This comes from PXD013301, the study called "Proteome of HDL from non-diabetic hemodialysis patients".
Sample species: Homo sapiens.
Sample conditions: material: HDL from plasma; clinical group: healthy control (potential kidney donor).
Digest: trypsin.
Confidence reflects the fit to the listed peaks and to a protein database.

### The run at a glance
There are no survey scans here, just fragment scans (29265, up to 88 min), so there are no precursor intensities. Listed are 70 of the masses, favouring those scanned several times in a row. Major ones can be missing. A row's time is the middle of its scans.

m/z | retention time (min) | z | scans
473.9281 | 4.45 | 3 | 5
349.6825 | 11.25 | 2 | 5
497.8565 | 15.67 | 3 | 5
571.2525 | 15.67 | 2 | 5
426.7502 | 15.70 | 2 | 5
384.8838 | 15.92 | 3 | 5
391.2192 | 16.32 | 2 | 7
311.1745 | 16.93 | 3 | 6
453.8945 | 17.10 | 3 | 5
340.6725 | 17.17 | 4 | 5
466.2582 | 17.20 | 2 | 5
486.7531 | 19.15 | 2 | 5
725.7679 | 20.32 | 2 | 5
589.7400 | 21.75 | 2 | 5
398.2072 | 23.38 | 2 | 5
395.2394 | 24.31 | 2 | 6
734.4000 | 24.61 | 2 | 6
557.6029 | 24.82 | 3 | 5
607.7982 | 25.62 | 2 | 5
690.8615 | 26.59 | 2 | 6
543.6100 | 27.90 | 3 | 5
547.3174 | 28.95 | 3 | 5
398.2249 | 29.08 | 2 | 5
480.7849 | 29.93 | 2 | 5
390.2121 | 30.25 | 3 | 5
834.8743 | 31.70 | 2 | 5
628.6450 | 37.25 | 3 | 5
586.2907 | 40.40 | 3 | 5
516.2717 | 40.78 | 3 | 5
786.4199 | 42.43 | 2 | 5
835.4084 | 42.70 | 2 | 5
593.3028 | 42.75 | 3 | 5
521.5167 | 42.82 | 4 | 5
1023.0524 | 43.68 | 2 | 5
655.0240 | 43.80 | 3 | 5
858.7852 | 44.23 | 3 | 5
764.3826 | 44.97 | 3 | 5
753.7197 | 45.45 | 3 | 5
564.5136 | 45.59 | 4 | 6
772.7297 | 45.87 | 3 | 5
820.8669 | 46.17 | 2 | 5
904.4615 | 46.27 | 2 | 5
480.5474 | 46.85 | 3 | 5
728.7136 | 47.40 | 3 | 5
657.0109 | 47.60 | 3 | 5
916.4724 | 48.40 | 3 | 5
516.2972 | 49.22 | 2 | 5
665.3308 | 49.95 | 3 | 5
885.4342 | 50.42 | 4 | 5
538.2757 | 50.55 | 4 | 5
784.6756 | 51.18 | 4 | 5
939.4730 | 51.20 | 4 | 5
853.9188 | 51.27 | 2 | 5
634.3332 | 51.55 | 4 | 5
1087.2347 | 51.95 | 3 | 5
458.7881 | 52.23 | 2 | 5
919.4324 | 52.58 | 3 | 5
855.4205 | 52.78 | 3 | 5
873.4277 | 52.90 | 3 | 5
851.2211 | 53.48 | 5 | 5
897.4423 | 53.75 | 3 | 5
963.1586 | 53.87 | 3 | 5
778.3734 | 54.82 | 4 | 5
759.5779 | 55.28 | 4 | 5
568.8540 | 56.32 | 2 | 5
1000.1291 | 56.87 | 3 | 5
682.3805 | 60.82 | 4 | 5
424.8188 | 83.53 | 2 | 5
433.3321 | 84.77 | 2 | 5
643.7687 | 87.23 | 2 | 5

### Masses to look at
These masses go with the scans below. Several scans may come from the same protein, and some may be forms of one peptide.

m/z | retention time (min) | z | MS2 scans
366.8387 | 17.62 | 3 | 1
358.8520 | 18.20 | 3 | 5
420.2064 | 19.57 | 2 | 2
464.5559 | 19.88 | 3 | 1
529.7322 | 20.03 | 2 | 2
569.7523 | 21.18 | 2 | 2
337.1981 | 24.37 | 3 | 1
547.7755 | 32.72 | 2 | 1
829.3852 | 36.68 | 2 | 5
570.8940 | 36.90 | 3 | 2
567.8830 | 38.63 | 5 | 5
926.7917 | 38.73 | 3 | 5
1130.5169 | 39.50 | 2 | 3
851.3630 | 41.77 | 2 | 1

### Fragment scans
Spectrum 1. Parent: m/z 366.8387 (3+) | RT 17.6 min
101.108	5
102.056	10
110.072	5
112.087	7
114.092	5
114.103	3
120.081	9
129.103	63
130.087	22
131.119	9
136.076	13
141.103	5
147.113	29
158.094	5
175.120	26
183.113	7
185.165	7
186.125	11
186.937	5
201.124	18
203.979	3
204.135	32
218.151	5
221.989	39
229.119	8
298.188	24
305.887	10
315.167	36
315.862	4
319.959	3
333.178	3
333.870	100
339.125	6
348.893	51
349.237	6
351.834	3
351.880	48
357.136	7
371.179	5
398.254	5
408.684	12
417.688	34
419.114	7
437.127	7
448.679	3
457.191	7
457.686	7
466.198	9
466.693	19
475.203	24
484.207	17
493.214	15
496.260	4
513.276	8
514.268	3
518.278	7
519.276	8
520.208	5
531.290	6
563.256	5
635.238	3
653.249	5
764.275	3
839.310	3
Leading candidate: LDELRDEGK, carrying an aluminium ion in place of three protons (+23.958 Da) at an undetermined site
ID confidence: probable, 90%
Peak labels:
- 147.113: y1
- 204.135: y2
- 357.136: y3
- 371.179: y6 2+
- 493.214: y8 2+
- 229.119: b2
- 129.103: y1-H2O
- 130.087: y1-NH3
- 186.125: y2-H2O
- 339.125: y3-H2O
- 484.207: y8-H2O 2+
- 201.124: a2
- 101.108: immonium K
- 102.056: immonium E
- 112.087: immonium R-NH3

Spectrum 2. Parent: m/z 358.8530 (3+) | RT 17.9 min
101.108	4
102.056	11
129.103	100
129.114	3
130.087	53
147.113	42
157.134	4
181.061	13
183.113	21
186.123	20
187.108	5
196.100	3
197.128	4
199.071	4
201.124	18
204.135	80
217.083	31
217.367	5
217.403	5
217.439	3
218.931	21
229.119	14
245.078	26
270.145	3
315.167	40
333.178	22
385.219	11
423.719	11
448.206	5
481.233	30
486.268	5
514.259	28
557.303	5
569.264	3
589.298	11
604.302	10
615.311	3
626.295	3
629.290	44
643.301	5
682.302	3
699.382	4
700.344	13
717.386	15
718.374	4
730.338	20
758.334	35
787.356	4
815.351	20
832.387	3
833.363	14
Compared with scan 1, the neutral mass is about 23.96 Da lighter. Recurring here: scan 1's b2, y1 and y2. Moved by the same mass, divided by the ion's charge: that scan's y3 to 333.178, y8 2+ to 481.233.
Leading candidate: LDELRDEGK
ID confidence: confident, 99%
Peak labels:
- 147.113: y1
- 204.135: y2
- 333.178: y3
- 448.206: y4
- 604.302: y5
- 717.386: y6
- 423.719: y7 2+
- 481.233: y8 2+
- 229.119: b2
- 129.103: y1-H2O
- 130.087: y1-NH3
- 186.123: y2-H2O
- 187.108: y2-NH3
- 315.167: y3-H2O
- 699.382: y6-H2O
- 201.124: a2
- 217.083: internal DE-CO
- 245.078: internal DE
- 385.219: internal LRD
- 514.259: internal DELR
- 101.108: immonium K
- 102.056: immonium E
- 129.114: immonium R

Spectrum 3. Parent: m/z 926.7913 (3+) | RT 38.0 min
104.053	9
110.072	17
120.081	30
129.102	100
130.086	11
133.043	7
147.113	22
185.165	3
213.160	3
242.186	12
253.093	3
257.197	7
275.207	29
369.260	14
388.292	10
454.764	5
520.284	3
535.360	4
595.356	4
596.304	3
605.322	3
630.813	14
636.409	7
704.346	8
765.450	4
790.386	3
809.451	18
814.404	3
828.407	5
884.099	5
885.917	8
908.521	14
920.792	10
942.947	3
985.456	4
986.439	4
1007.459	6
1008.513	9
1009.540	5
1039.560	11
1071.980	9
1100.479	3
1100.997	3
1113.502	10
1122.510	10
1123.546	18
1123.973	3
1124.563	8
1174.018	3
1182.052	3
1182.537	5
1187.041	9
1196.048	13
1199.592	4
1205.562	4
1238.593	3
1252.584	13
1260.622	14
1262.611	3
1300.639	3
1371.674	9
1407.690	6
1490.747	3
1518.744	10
Leading candidate: LVRPEVDVMC[Carbamidomethyl]TAFHDNEETFLKK
ID confidence: confident, 99%
Peak labels:
- 147.113: y1
- 275.207: y2
- 388.292: y3
- 535.360: y4
- 636.409: y5
- 765.450: y6
- 1260.622: y10
- 630.813: y10 2+
- 1407.690: y11
- 704.346: y11 2+
- 790.386: y13 2+
- 985.456: y16 2+
- 1205.562: y20 2+
- 213.160: b2
- 369.260: b3
- 595.356: b5
- 809.451: b7
- 908.521: b8
- 454.764: b8 2+
- 1039.560: b9
- 520.284: b9 2+
- 1199.592: b10
- 1300.639: b11
- 1371.674: b12
- 1518.744: b13
- 828.407: b14 2+
- 885.917: b15 2+
- 942.947: b16 2+
- 1007.459: b17 2+
- 1071.980: b18 2+
- 1122.510: b19 2+
- 1196.048: b20 2+
- 1252.584: b21 2+
- 129.102: y1-H2O
- 130.086: y1-NH3
- 257.197: y2-H2O
- 1113.502: b19-H2O 2+
- 1187.041: b20-H2O 2+
- 185.165: a2
- 1490.747: a13
- 920.792: precursor-H2O 3+
- 242.186: internal LK
- 253.093: internal HD
- 104.053: immonium M
- 110.072: immonium H
- 120.081: immonium F
- 133.043: immonium C(cam)

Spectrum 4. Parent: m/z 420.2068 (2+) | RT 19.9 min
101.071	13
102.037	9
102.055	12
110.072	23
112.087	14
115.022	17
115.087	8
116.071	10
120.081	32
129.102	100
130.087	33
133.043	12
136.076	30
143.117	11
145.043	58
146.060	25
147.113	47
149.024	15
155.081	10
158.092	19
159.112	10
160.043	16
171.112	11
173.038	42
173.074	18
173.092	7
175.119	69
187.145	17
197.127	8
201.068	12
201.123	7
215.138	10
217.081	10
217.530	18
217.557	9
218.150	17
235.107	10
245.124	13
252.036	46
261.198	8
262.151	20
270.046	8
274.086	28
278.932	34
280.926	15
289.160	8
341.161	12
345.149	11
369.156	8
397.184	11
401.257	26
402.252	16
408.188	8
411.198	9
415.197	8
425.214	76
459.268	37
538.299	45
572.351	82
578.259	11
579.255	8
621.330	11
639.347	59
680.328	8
Leading candidate: unknown

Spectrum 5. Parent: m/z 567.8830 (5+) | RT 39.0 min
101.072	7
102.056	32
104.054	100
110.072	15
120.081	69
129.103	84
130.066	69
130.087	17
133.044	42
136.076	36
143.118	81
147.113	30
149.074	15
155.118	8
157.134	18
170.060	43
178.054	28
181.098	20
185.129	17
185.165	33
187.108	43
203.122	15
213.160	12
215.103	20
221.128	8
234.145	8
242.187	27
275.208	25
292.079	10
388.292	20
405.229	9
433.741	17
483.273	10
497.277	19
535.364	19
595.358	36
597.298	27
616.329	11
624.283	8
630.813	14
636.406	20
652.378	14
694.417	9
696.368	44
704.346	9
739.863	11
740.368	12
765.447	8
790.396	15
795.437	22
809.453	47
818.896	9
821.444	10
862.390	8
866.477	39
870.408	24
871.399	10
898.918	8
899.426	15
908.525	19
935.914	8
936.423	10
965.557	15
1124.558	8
Compared with scan 3, this peptide measures about 57.03 Da heavier. The peaks in common include that scan's y2, y3, y4, y5, y6, y10 2+, y11 2+ and y13 2+. Moved by the same mass, divided by the ion's charge: scan 3's b7 to 866.477, b8 to 965.557, b8 2+ to 483.273.
Leading candidate: LVRPEVD[Carbamidomethyl]VMC[Carbamidomethyl]TAFHDNEETFLKK
ID confidence: possible, 50%
Not ruled out: LVRPE[Carbamidomethyl]VDVMC[Carbamidomethyl]TAFHDNEETFLKK - unlikely, 10%; LVRPEVDVM[Carbamidomethyl]C[Carbamidomethyl]TAFHDNEETFLKK - unlikely, 5%
Too few site-determining ions to place the modification firmly.
Peak labels (best match):
- 147.113: y1
- 275.208: y2
- 388.292: y3
- 535.364: y4
- 636.406: y5
- 765.447: y6
- 630.813: y10 2+
- 704.346: y11 2+
- 739.863: y12 2+
- 790.396: y13 2+
- 870.408: y14 2+
- 935.914: y15 2+
- 624.283: y15 3+
- 213.160: b2
- 595.358: b5
- 694.417: b6
- 866.477: b7
- 433.741: b7 2+
- 965.557: b8
- 483.273: b8 2+
- 129.103: y1-H2O
- 130.087: y1-NH3
- 185.165: a2
- 102.056: immonium E
- 104.054: immonium M
- 110.072: immonium H
- 120.081: immonium F
- 133.044: immonium C(cam)
- 740.368: y12 2+ iso1
- 936.423: y15 2+ iso1

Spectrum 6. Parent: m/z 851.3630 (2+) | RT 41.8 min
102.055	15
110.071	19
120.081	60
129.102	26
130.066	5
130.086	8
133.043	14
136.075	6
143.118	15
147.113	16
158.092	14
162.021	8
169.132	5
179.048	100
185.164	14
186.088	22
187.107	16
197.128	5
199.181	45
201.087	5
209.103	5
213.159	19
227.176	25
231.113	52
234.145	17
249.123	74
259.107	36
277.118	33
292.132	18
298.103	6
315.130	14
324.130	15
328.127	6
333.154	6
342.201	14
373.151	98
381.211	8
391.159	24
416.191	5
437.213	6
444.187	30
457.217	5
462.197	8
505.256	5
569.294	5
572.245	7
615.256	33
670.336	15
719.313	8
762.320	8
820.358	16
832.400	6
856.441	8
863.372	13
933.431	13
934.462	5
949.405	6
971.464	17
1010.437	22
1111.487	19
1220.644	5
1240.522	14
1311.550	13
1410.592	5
Leading candidate: EFNAETFTFHADIC[Carbamidomethyl]
ID confidence: confident, 99%
Peak labels:
- 179.048: y1
- 292.132: y2
- 615.256: y5
- 762.320: y6
- 863.372: y7
- 1010.437: y8
- 1111.487: y9
- 1240.522: y10
- 1311.550: y11
- 277.118: b2
- 391.159: b3
- 462.197: b4
- 1410.592: b12
- 259.107: b2-H2O
- 373.151: b3-H2O
- 444.187: b4-H2O
- 102.055: a1
- 249.123: a2
- 158.092: internal NA-CO
- 186.088: internal NA
- 201.087: internal AE
- 209.103: internal HA
- 315.130: internal NAE
- 324.130: internal HAD
- 333.154: internal FNA
- 437.213: internal HADI
- 457.217: internal TFHA
- 110.071: immonium H
- 120.081: immonium F
- 133.043: immonium C(cam)

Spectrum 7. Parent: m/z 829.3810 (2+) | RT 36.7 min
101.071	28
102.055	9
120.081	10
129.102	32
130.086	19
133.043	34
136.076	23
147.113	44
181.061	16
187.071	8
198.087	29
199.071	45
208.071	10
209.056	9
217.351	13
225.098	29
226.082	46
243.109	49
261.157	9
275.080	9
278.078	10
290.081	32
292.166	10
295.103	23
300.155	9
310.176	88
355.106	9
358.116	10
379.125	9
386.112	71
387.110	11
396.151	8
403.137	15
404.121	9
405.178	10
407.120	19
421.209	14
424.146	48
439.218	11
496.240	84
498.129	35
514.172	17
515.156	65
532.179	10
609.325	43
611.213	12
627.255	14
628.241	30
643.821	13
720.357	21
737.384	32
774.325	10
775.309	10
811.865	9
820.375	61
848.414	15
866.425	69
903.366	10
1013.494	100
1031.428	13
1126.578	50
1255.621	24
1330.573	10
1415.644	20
Leading candidate: QNC[Carbamidomethyl]ELFEQLGEYK
ID confidence: confident, 99%
Peak labels:
- 147.113: y1
- 310.176: y2
- 439.218: y3
- 496.240: y4
- 609.325: y5
- 737.384: y6
- 866.425: y7
- 1013.494: y8
- 1126.578: y9
- 1255.621: y10
- 1415.644: y11
- 243.109: b2
- 403.137: b3
- 532.179: b4
- 129.102: y1-H2O
- 130.086: y1-NH3
- 292.166: y2-H2O
- 421.209: y3-H2O
- 720.357: y6-NH3
- 848.414: y7-H2O
- 225.098: b2-H2O
- 226.082: b2-NH3
- 386.112: b3-NH3
- 514.172: b4-H2O
- 515.156: b4-NH3
- 627.255: b5-H2O
- 628.241: b5-NH3
- 774.325: b6-H2O
- 775.309: b6-NH3
- 903.366: b7-H2O
- 1031.428: b8-H2O
- 1330.573: b11-H2O
- 101.071: a1
- 820.375: precursor-H2O 2+
- 187.071: internal GE
- 261.157: internal LF
- 275.080: internal NC[Carbamidomethyl]
- 290.081: internal C[Carbamidomethyl]E
- 300.155: internal LGE
- 404.121: internal NC[Carbamidomethyl]E
- 405.178: internal FEQ
- 102.055: immonium E
- 120.081: immonium F
- 133.043: immonium C(cam)
- 136.076: immonium Y

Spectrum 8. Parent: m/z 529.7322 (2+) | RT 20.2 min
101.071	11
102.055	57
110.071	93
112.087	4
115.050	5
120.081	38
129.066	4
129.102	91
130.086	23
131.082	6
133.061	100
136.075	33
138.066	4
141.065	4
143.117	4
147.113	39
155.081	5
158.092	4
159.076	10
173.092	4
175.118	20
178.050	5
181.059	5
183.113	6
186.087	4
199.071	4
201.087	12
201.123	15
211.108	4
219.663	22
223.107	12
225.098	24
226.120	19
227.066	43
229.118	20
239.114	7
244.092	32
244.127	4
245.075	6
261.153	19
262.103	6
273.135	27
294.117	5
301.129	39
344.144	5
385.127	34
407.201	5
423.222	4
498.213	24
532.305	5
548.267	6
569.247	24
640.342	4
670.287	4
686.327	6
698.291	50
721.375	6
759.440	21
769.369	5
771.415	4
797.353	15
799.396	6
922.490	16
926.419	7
Leading candidate: SHC[Carbamidomethyl]IAEVEN
ID confidence: confident, 99%
Peak labels:
- 133.061: y1
- 262.103: y2
- 225.098: b2
- 385.127: b3
- 498.213: b4
- 569.247: b5
- 698.291: b6
- 797.353: b7
- 115.050: y1-H2O
- 244.092: y2-H2O
- 245.075: y2-NH3
- 344.144: y3-NH3
- 769.369: a7
- 102.055: immonium E
- 110.071: immonium H

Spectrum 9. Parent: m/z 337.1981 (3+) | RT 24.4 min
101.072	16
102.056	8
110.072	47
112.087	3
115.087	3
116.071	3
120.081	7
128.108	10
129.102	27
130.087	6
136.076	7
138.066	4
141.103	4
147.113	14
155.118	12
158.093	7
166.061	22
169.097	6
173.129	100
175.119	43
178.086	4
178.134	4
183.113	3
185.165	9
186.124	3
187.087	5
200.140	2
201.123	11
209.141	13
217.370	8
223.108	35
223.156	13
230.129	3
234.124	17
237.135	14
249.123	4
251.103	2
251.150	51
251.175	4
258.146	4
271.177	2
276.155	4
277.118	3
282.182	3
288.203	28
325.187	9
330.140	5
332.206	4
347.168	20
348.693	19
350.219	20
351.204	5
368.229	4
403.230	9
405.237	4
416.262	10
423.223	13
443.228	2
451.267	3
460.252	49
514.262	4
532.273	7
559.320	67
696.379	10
Leading candidate: TVLHVLGDR
ID confidence: confident, 99%
Peak labels:
- 175.119: y1
- 347.168: y3
- 460.252: y4
- 559.320: y5
- 696.379: y6
- 348.693: y6 2+
- 405.237: y7 2+
- 201.123: b2
- 451.267: b4
- 158.093: y1-NH3
- 330.140: y3-NH3
- 443.228: y4-NH3
- 183.113: b2-H2O
- 173.129: a2
- 209.141: internal HV-CO
- 223.156: internal LH-CO
- 237.135: internal HV
- 251.150: internal LH
- 350.219: internal VLH
- 110.072: immonium H
- 112.087: immonium R-NH3

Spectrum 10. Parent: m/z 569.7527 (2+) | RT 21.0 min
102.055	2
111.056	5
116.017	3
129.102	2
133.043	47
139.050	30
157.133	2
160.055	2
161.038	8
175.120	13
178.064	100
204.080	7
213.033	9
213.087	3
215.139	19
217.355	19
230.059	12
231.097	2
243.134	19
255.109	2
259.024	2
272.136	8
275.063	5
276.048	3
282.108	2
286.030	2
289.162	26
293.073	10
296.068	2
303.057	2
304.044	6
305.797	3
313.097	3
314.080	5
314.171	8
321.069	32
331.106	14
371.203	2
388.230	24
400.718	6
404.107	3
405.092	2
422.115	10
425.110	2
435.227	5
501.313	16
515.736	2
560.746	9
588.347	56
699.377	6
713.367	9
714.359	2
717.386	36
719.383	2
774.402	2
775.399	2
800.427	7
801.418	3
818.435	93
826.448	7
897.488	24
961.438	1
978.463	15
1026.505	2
Leading candidate: C[Carbamidomethyl]C[Carbamidomethyl]TESLVNR
ID confidence: confident, 99%
Peak labels:
- 175.120: y1
- 289.162: y2
- 388.230: y3
- 501.313: y4
- 588.347: y5
- 717.386: y6
- 818.435: y7
- 978.463: y8
- 321.069: b2
- 422.115: b3
- 272.136: y2-NH3
- 371.203: y3-NH3
- 699.377: y6-H2O
- 800.427: y7-H2O
- 801.418: y7-NH3
- 400.718: y7-H2O 2+
- 961.438: y8-NH3
- 303.057: b2-H2O
- 404.107: b3-H2O
- 133.043: a1
- 293.073: a2
- 560.746: precursor-H2O 2+
- 213.087: internal TE-H2O
- 231.097: internal TE
- 102.055: immonium E

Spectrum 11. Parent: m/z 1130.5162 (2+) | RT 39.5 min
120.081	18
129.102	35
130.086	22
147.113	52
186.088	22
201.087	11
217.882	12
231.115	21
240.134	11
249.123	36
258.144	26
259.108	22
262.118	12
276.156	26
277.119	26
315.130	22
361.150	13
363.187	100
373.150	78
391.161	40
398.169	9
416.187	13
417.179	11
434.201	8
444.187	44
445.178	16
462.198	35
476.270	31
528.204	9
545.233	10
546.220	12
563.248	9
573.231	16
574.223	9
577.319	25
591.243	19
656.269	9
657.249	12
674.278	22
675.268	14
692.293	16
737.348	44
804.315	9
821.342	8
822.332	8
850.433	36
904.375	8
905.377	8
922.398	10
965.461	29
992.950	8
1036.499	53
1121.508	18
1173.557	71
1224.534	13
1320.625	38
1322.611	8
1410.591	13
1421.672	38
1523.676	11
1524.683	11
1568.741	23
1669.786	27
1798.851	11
Relative to scan 6, the neutral mass is about 558.31 Da heavier. Recurring here: scan 6's b2, b3, b4 and b12. Moved by the same mass: that scan's y1 to 737.348 (y6 here), y2 to 850.433 (y7 here), y5 to 1173.557 (y10 here), y6 to 1320.625 (y11 here), y7 to 1421.672 (y12 here).
Leading candidate: EFNAETFTFHADIC[Carbamidomethyl]TLSEK
ID confidence: confident, 99%
Peak labels:
- 147.113: y1
- 276.156: y2
- 363.187: y3
- 476.270: y4
- 577.319: y5
- 737.348: y6
- 850.433: y7
- 965.461: y8
- 1036.499: y9
- 1173.557: y10
- 1320.625: y11
- 1421.672: y12
- 1568.741: y13
- 1669.786: y14
- 277.119: b2
- 391.161: b3
- 462.198: b4
- 591.243: b5
- 692.293: b6
- 1224.534: b10
- 1410.591: b12
- 1523.676: b13
- 129.102: y1-H2O
- 130.086: y1-NH3
- 258.144: y2-H2O
- 259.108: b2-H2O
- 373.150: b3-H2O
- 444.187: b4-H2O
- 573.231: b5-H2O
- 674.278: b6-H2O
- 675.268: b6-NH3
- 821.342: b7-H2O
- 822.332: b7-NH3
- 922.398: b8-H2O
- 249.123: a2
- 434.201: a4
- 563.248: a5
- 1121.508: precursor-H2O 2+
- 186.088: internal NA
- 201.087: internal AE
- 262.118: internal FN
- 315.130: internal NAE
- 120.081: immonium F
- 1524.683: b13 iso1

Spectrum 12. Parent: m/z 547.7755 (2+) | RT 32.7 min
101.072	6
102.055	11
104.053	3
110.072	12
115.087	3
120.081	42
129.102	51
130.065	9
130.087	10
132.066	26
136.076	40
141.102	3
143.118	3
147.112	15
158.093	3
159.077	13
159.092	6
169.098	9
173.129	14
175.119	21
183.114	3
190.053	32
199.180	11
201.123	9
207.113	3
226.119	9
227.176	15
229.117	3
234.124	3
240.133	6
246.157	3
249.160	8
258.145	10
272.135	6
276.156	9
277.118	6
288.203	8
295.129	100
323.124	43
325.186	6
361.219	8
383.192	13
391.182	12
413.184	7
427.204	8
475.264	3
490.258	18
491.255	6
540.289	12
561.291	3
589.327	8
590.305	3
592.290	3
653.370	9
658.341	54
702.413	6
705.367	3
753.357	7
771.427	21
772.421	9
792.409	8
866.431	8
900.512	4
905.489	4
Leading candidate: [Acetyl]-M[Oxidation]ISLTDTQK
ID confidence: probable, 85%
Peak labels:
- 147.112: y1
- 592.290: y5
- 705.367: y6
- 792.409: y7
- 905.489: y8
- 190.053: b1
- 129.102: y1-H2O
- 130.087: y1-NH3
- 258.145: y2-NH3
- 101.072: immonium Q
- 104.053: immonium M

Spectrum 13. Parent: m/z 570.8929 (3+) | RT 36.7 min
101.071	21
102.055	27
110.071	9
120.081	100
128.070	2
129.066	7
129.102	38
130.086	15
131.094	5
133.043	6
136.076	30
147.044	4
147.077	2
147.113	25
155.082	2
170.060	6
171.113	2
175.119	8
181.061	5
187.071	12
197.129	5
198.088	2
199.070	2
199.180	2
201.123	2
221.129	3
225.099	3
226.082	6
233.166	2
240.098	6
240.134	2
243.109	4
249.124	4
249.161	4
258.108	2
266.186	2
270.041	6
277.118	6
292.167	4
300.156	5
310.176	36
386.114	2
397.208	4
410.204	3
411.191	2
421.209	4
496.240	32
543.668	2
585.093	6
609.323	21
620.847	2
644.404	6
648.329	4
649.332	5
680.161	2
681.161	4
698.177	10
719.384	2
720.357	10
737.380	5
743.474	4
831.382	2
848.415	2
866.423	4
Relative to scan 7, this peptide measures about 52.91 Da heavier. Shared peaks include scan 7's b2, y1, y2, y4, y5, y6 and y7. Shifted by that mass: scan 7's b4 to 585.093.
Leading candidate: QNC[Carbamidomethyl]ELFEQLGEYK with an iron(III) ion in place of three protons (+52.911 Da); the site is not settled
ID confidence: probable, 90%
Peak labels:
- 147.113: y1
- 310.176: y2
- 496.240: y4
- 609.323: y5
- 737.380: y6
- 866.423: y7
- 243.109: b2
- 585.093: b4
- 698.177: b5
- 129.102: y1-H2O
- 130.086: y1-NH3
- 292.167: y2-H2O
- 147.077: y2-NH3 2+
- 421.209: y3-H2O
- 720.357: y6-NH3
- 848.415: y7-H2O
- 225.099: b2-H2O
- 226.082: b2-NH3
- 386.114: b3-NH3
- 680.161: b5-H2O
- 101.071: a1
- 171.113: internal LG
- 187.071: internal GE
- 240.098: internal EQ-H2O
- 249.124: internal FE-CO
- 258.108: internal EQ
- 277.118: internal FE
- 300.156: internal LGE
- 102.055: immonium E
- 120.081: immonium F
- 133.043: immonium C(cam)
- 136.076: immonium Y

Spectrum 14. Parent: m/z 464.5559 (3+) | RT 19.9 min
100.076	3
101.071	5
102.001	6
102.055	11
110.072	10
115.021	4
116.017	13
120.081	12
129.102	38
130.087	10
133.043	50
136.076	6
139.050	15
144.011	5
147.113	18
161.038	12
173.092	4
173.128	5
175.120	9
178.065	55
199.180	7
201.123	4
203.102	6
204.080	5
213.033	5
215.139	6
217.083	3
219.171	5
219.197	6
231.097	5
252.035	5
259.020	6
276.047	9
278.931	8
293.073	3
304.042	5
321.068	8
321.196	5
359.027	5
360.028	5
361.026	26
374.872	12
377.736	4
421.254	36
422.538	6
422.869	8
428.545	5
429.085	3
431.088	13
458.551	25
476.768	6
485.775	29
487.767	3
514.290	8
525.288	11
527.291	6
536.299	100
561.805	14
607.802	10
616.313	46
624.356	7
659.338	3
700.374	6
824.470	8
Leading candidate: C[Carbamidomethyl]C[Carbamidomethyl]TESLVNRRP
ID confidence: confident, 99%
Peak labels:
- 321.196: y5 2+
- 377.736: y6 2+
- 421.254: y7 2+
- 485.775: y8 2+
- 536.299: y9 2+
- 616.313: y10 2+
- 321.068: b2
- 525.288: y4-NH3
- 624.356: y5-NH3
- 824.470: y7-NH3
- 476.768: y8-H2O 2+
- 527.291: y9-H2O 2+
- 607.802: y10-NH3 2+
- 133.043: a1
- 293.073: a2
- 458.551: precursor-H2O 3+
- 173.128: internal SL-CO
- 201.123: internal SL
- 203.102: internal TE-CO
- 217.083: internal ES
- 231.097: internal TE
- 102.055: immonium E

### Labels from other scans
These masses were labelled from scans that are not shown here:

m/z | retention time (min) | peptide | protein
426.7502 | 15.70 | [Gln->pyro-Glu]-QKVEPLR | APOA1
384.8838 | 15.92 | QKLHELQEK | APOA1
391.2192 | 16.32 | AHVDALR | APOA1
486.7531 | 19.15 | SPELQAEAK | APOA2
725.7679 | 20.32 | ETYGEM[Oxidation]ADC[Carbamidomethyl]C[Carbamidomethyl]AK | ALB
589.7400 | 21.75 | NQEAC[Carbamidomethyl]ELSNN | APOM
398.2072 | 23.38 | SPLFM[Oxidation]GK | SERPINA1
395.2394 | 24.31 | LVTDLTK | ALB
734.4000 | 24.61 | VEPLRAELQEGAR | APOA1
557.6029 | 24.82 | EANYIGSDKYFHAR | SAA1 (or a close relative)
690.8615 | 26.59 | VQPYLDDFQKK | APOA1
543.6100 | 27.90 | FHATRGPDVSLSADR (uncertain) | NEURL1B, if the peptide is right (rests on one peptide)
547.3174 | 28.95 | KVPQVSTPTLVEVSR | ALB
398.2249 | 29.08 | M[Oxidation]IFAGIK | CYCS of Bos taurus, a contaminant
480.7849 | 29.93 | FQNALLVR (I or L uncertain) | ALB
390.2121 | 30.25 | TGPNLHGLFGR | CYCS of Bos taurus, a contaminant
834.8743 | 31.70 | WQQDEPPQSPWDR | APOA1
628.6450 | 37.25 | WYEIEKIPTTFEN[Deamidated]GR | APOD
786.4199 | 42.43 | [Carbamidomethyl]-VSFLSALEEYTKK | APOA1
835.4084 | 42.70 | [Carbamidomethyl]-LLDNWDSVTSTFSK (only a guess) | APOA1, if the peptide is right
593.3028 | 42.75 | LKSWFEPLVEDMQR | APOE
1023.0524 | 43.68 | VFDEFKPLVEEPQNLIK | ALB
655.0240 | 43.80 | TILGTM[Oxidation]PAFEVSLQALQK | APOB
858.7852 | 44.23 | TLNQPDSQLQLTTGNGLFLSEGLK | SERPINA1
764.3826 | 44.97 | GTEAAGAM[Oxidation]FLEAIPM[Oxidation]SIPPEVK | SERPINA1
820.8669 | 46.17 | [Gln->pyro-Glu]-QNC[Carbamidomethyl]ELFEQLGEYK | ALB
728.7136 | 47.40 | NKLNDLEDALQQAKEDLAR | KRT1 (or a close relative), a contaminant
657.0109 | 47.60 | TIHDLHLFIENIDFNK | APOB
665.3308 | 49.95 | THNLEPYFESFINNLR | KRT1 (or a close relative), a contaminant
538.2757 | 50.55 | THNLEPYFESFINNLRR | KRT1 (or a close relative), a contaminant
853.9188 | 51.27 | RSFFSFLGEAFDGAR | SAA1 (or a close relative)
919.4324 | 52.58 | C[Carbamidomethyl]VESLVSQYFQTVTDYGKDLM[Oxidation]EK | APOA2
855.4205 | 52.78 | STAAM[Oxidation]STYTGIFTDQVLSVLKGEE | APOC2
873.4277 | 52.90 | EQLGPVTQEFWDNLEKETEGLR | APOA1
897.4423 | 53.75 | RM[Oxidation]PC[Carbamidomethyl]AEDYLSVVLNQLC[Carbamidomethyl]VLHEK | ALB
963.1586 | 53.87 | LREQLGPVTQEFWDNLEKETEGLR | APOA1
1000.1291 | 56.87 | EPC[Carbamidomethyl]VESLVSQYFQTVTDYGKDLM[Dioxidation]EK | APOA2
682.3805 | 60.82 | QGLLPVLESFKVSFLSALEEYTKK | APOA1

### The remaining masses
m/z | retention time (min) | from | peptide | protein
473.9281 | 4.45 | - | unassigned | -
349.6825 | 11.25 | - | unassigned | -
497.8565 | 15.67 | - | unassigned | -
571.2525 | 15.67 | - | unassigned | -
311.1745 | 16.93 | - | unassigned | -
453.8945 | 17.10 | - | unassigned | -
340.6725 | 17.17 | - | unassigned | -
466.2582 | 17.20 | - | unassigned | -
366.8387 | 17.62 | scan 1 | LDELRDEGK with an aluminium ion in place of three protons (+23.958 Da) (unlocalised) | ALB
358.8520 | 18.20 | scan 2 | LDELRDEGK | ALB
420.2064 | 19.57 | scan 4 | unassigned | -
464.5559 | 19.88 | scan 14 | C[Carbamidomethyl]C[Carbamidomethyl]TESLVNRRP | ALB
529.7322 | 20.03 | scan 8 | SHC[Carbamidomethyl]IAEVEN | ALB
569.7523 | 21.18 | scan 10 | C[Carbamidomethyl]C[Carbamidomethyl]TESLVNR | ALB
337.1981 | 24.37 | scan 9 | TVLHVLGDR | MPIG6B
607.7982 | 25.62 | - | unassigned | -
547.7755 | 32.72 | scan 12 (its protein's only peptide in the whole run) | [Acetyl]-M[Oxidation]ISLTDTQK | GOLT1B (rests on one peptide)
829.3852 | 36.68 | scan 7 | QNC[Carbamidomethyl]ELFEQLGEYK | ALB
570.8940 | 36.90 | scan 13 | QNC[Carbamidomethyl]ELFEQLGEYK + an iron(III) ion in place of three protons (+52.911 Da) (site open) | ALB
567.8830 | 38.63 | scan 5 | LVRPEVD[Carbamidomethyl]VMC[Carbamidomethyl]TAFHDNEETFLKK (uncertain) | ALB, if the peptide is right
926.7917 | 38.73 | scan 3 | LVRPEVDVMC[Carbamidomethyl]TAFHDNEETFLKK | ALB
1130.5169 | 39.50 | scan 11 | EFNAETFTFHADIC[Carbamidomethyl]TLSEK | ALB
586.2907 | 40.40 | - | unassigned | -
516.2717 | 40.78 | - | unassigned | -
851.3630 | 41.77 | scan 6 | EFNAETFTFHADIC[Carbamidomethyl] | ALB
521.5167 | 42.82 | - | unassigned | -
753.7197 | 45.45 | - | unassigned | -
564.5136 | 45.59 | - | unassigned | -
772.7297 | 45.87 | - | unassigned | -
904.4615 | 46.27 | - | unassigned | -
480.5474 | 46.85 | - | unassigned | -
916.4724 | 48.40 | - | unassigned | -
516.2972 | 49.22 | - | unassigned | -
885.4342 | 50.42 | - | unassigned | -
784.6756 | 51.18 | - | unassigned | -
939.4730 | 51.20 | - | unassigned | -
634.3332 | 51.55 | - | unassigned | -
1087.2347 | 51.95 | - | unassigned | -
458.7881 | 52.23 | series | probably a PEG-type polymer or detergent, one of a series 44.026 Da apart in neutral mass | -
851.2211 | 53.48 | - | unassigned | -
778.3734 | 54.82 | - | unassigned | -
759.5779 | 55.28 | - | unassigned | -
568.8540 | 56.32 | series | probably a PEG-type polymer or detergent, one of a series 44.026 Da apart in neutral mass | -
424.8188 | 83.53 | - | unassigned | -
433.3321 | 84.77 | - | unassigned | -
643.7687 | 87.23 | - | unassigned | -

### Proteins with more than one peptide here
- Scans 1, 2, 3, 6, 7, 8, 10, 11, 13 and 14: 8 peptides of Albumin (ALB, P02768). These scans cover residues 139-161, 206-214, 311-319, 414-426, 500-510 and 525-543 of its 609 residues. Scan 5 may belong here too.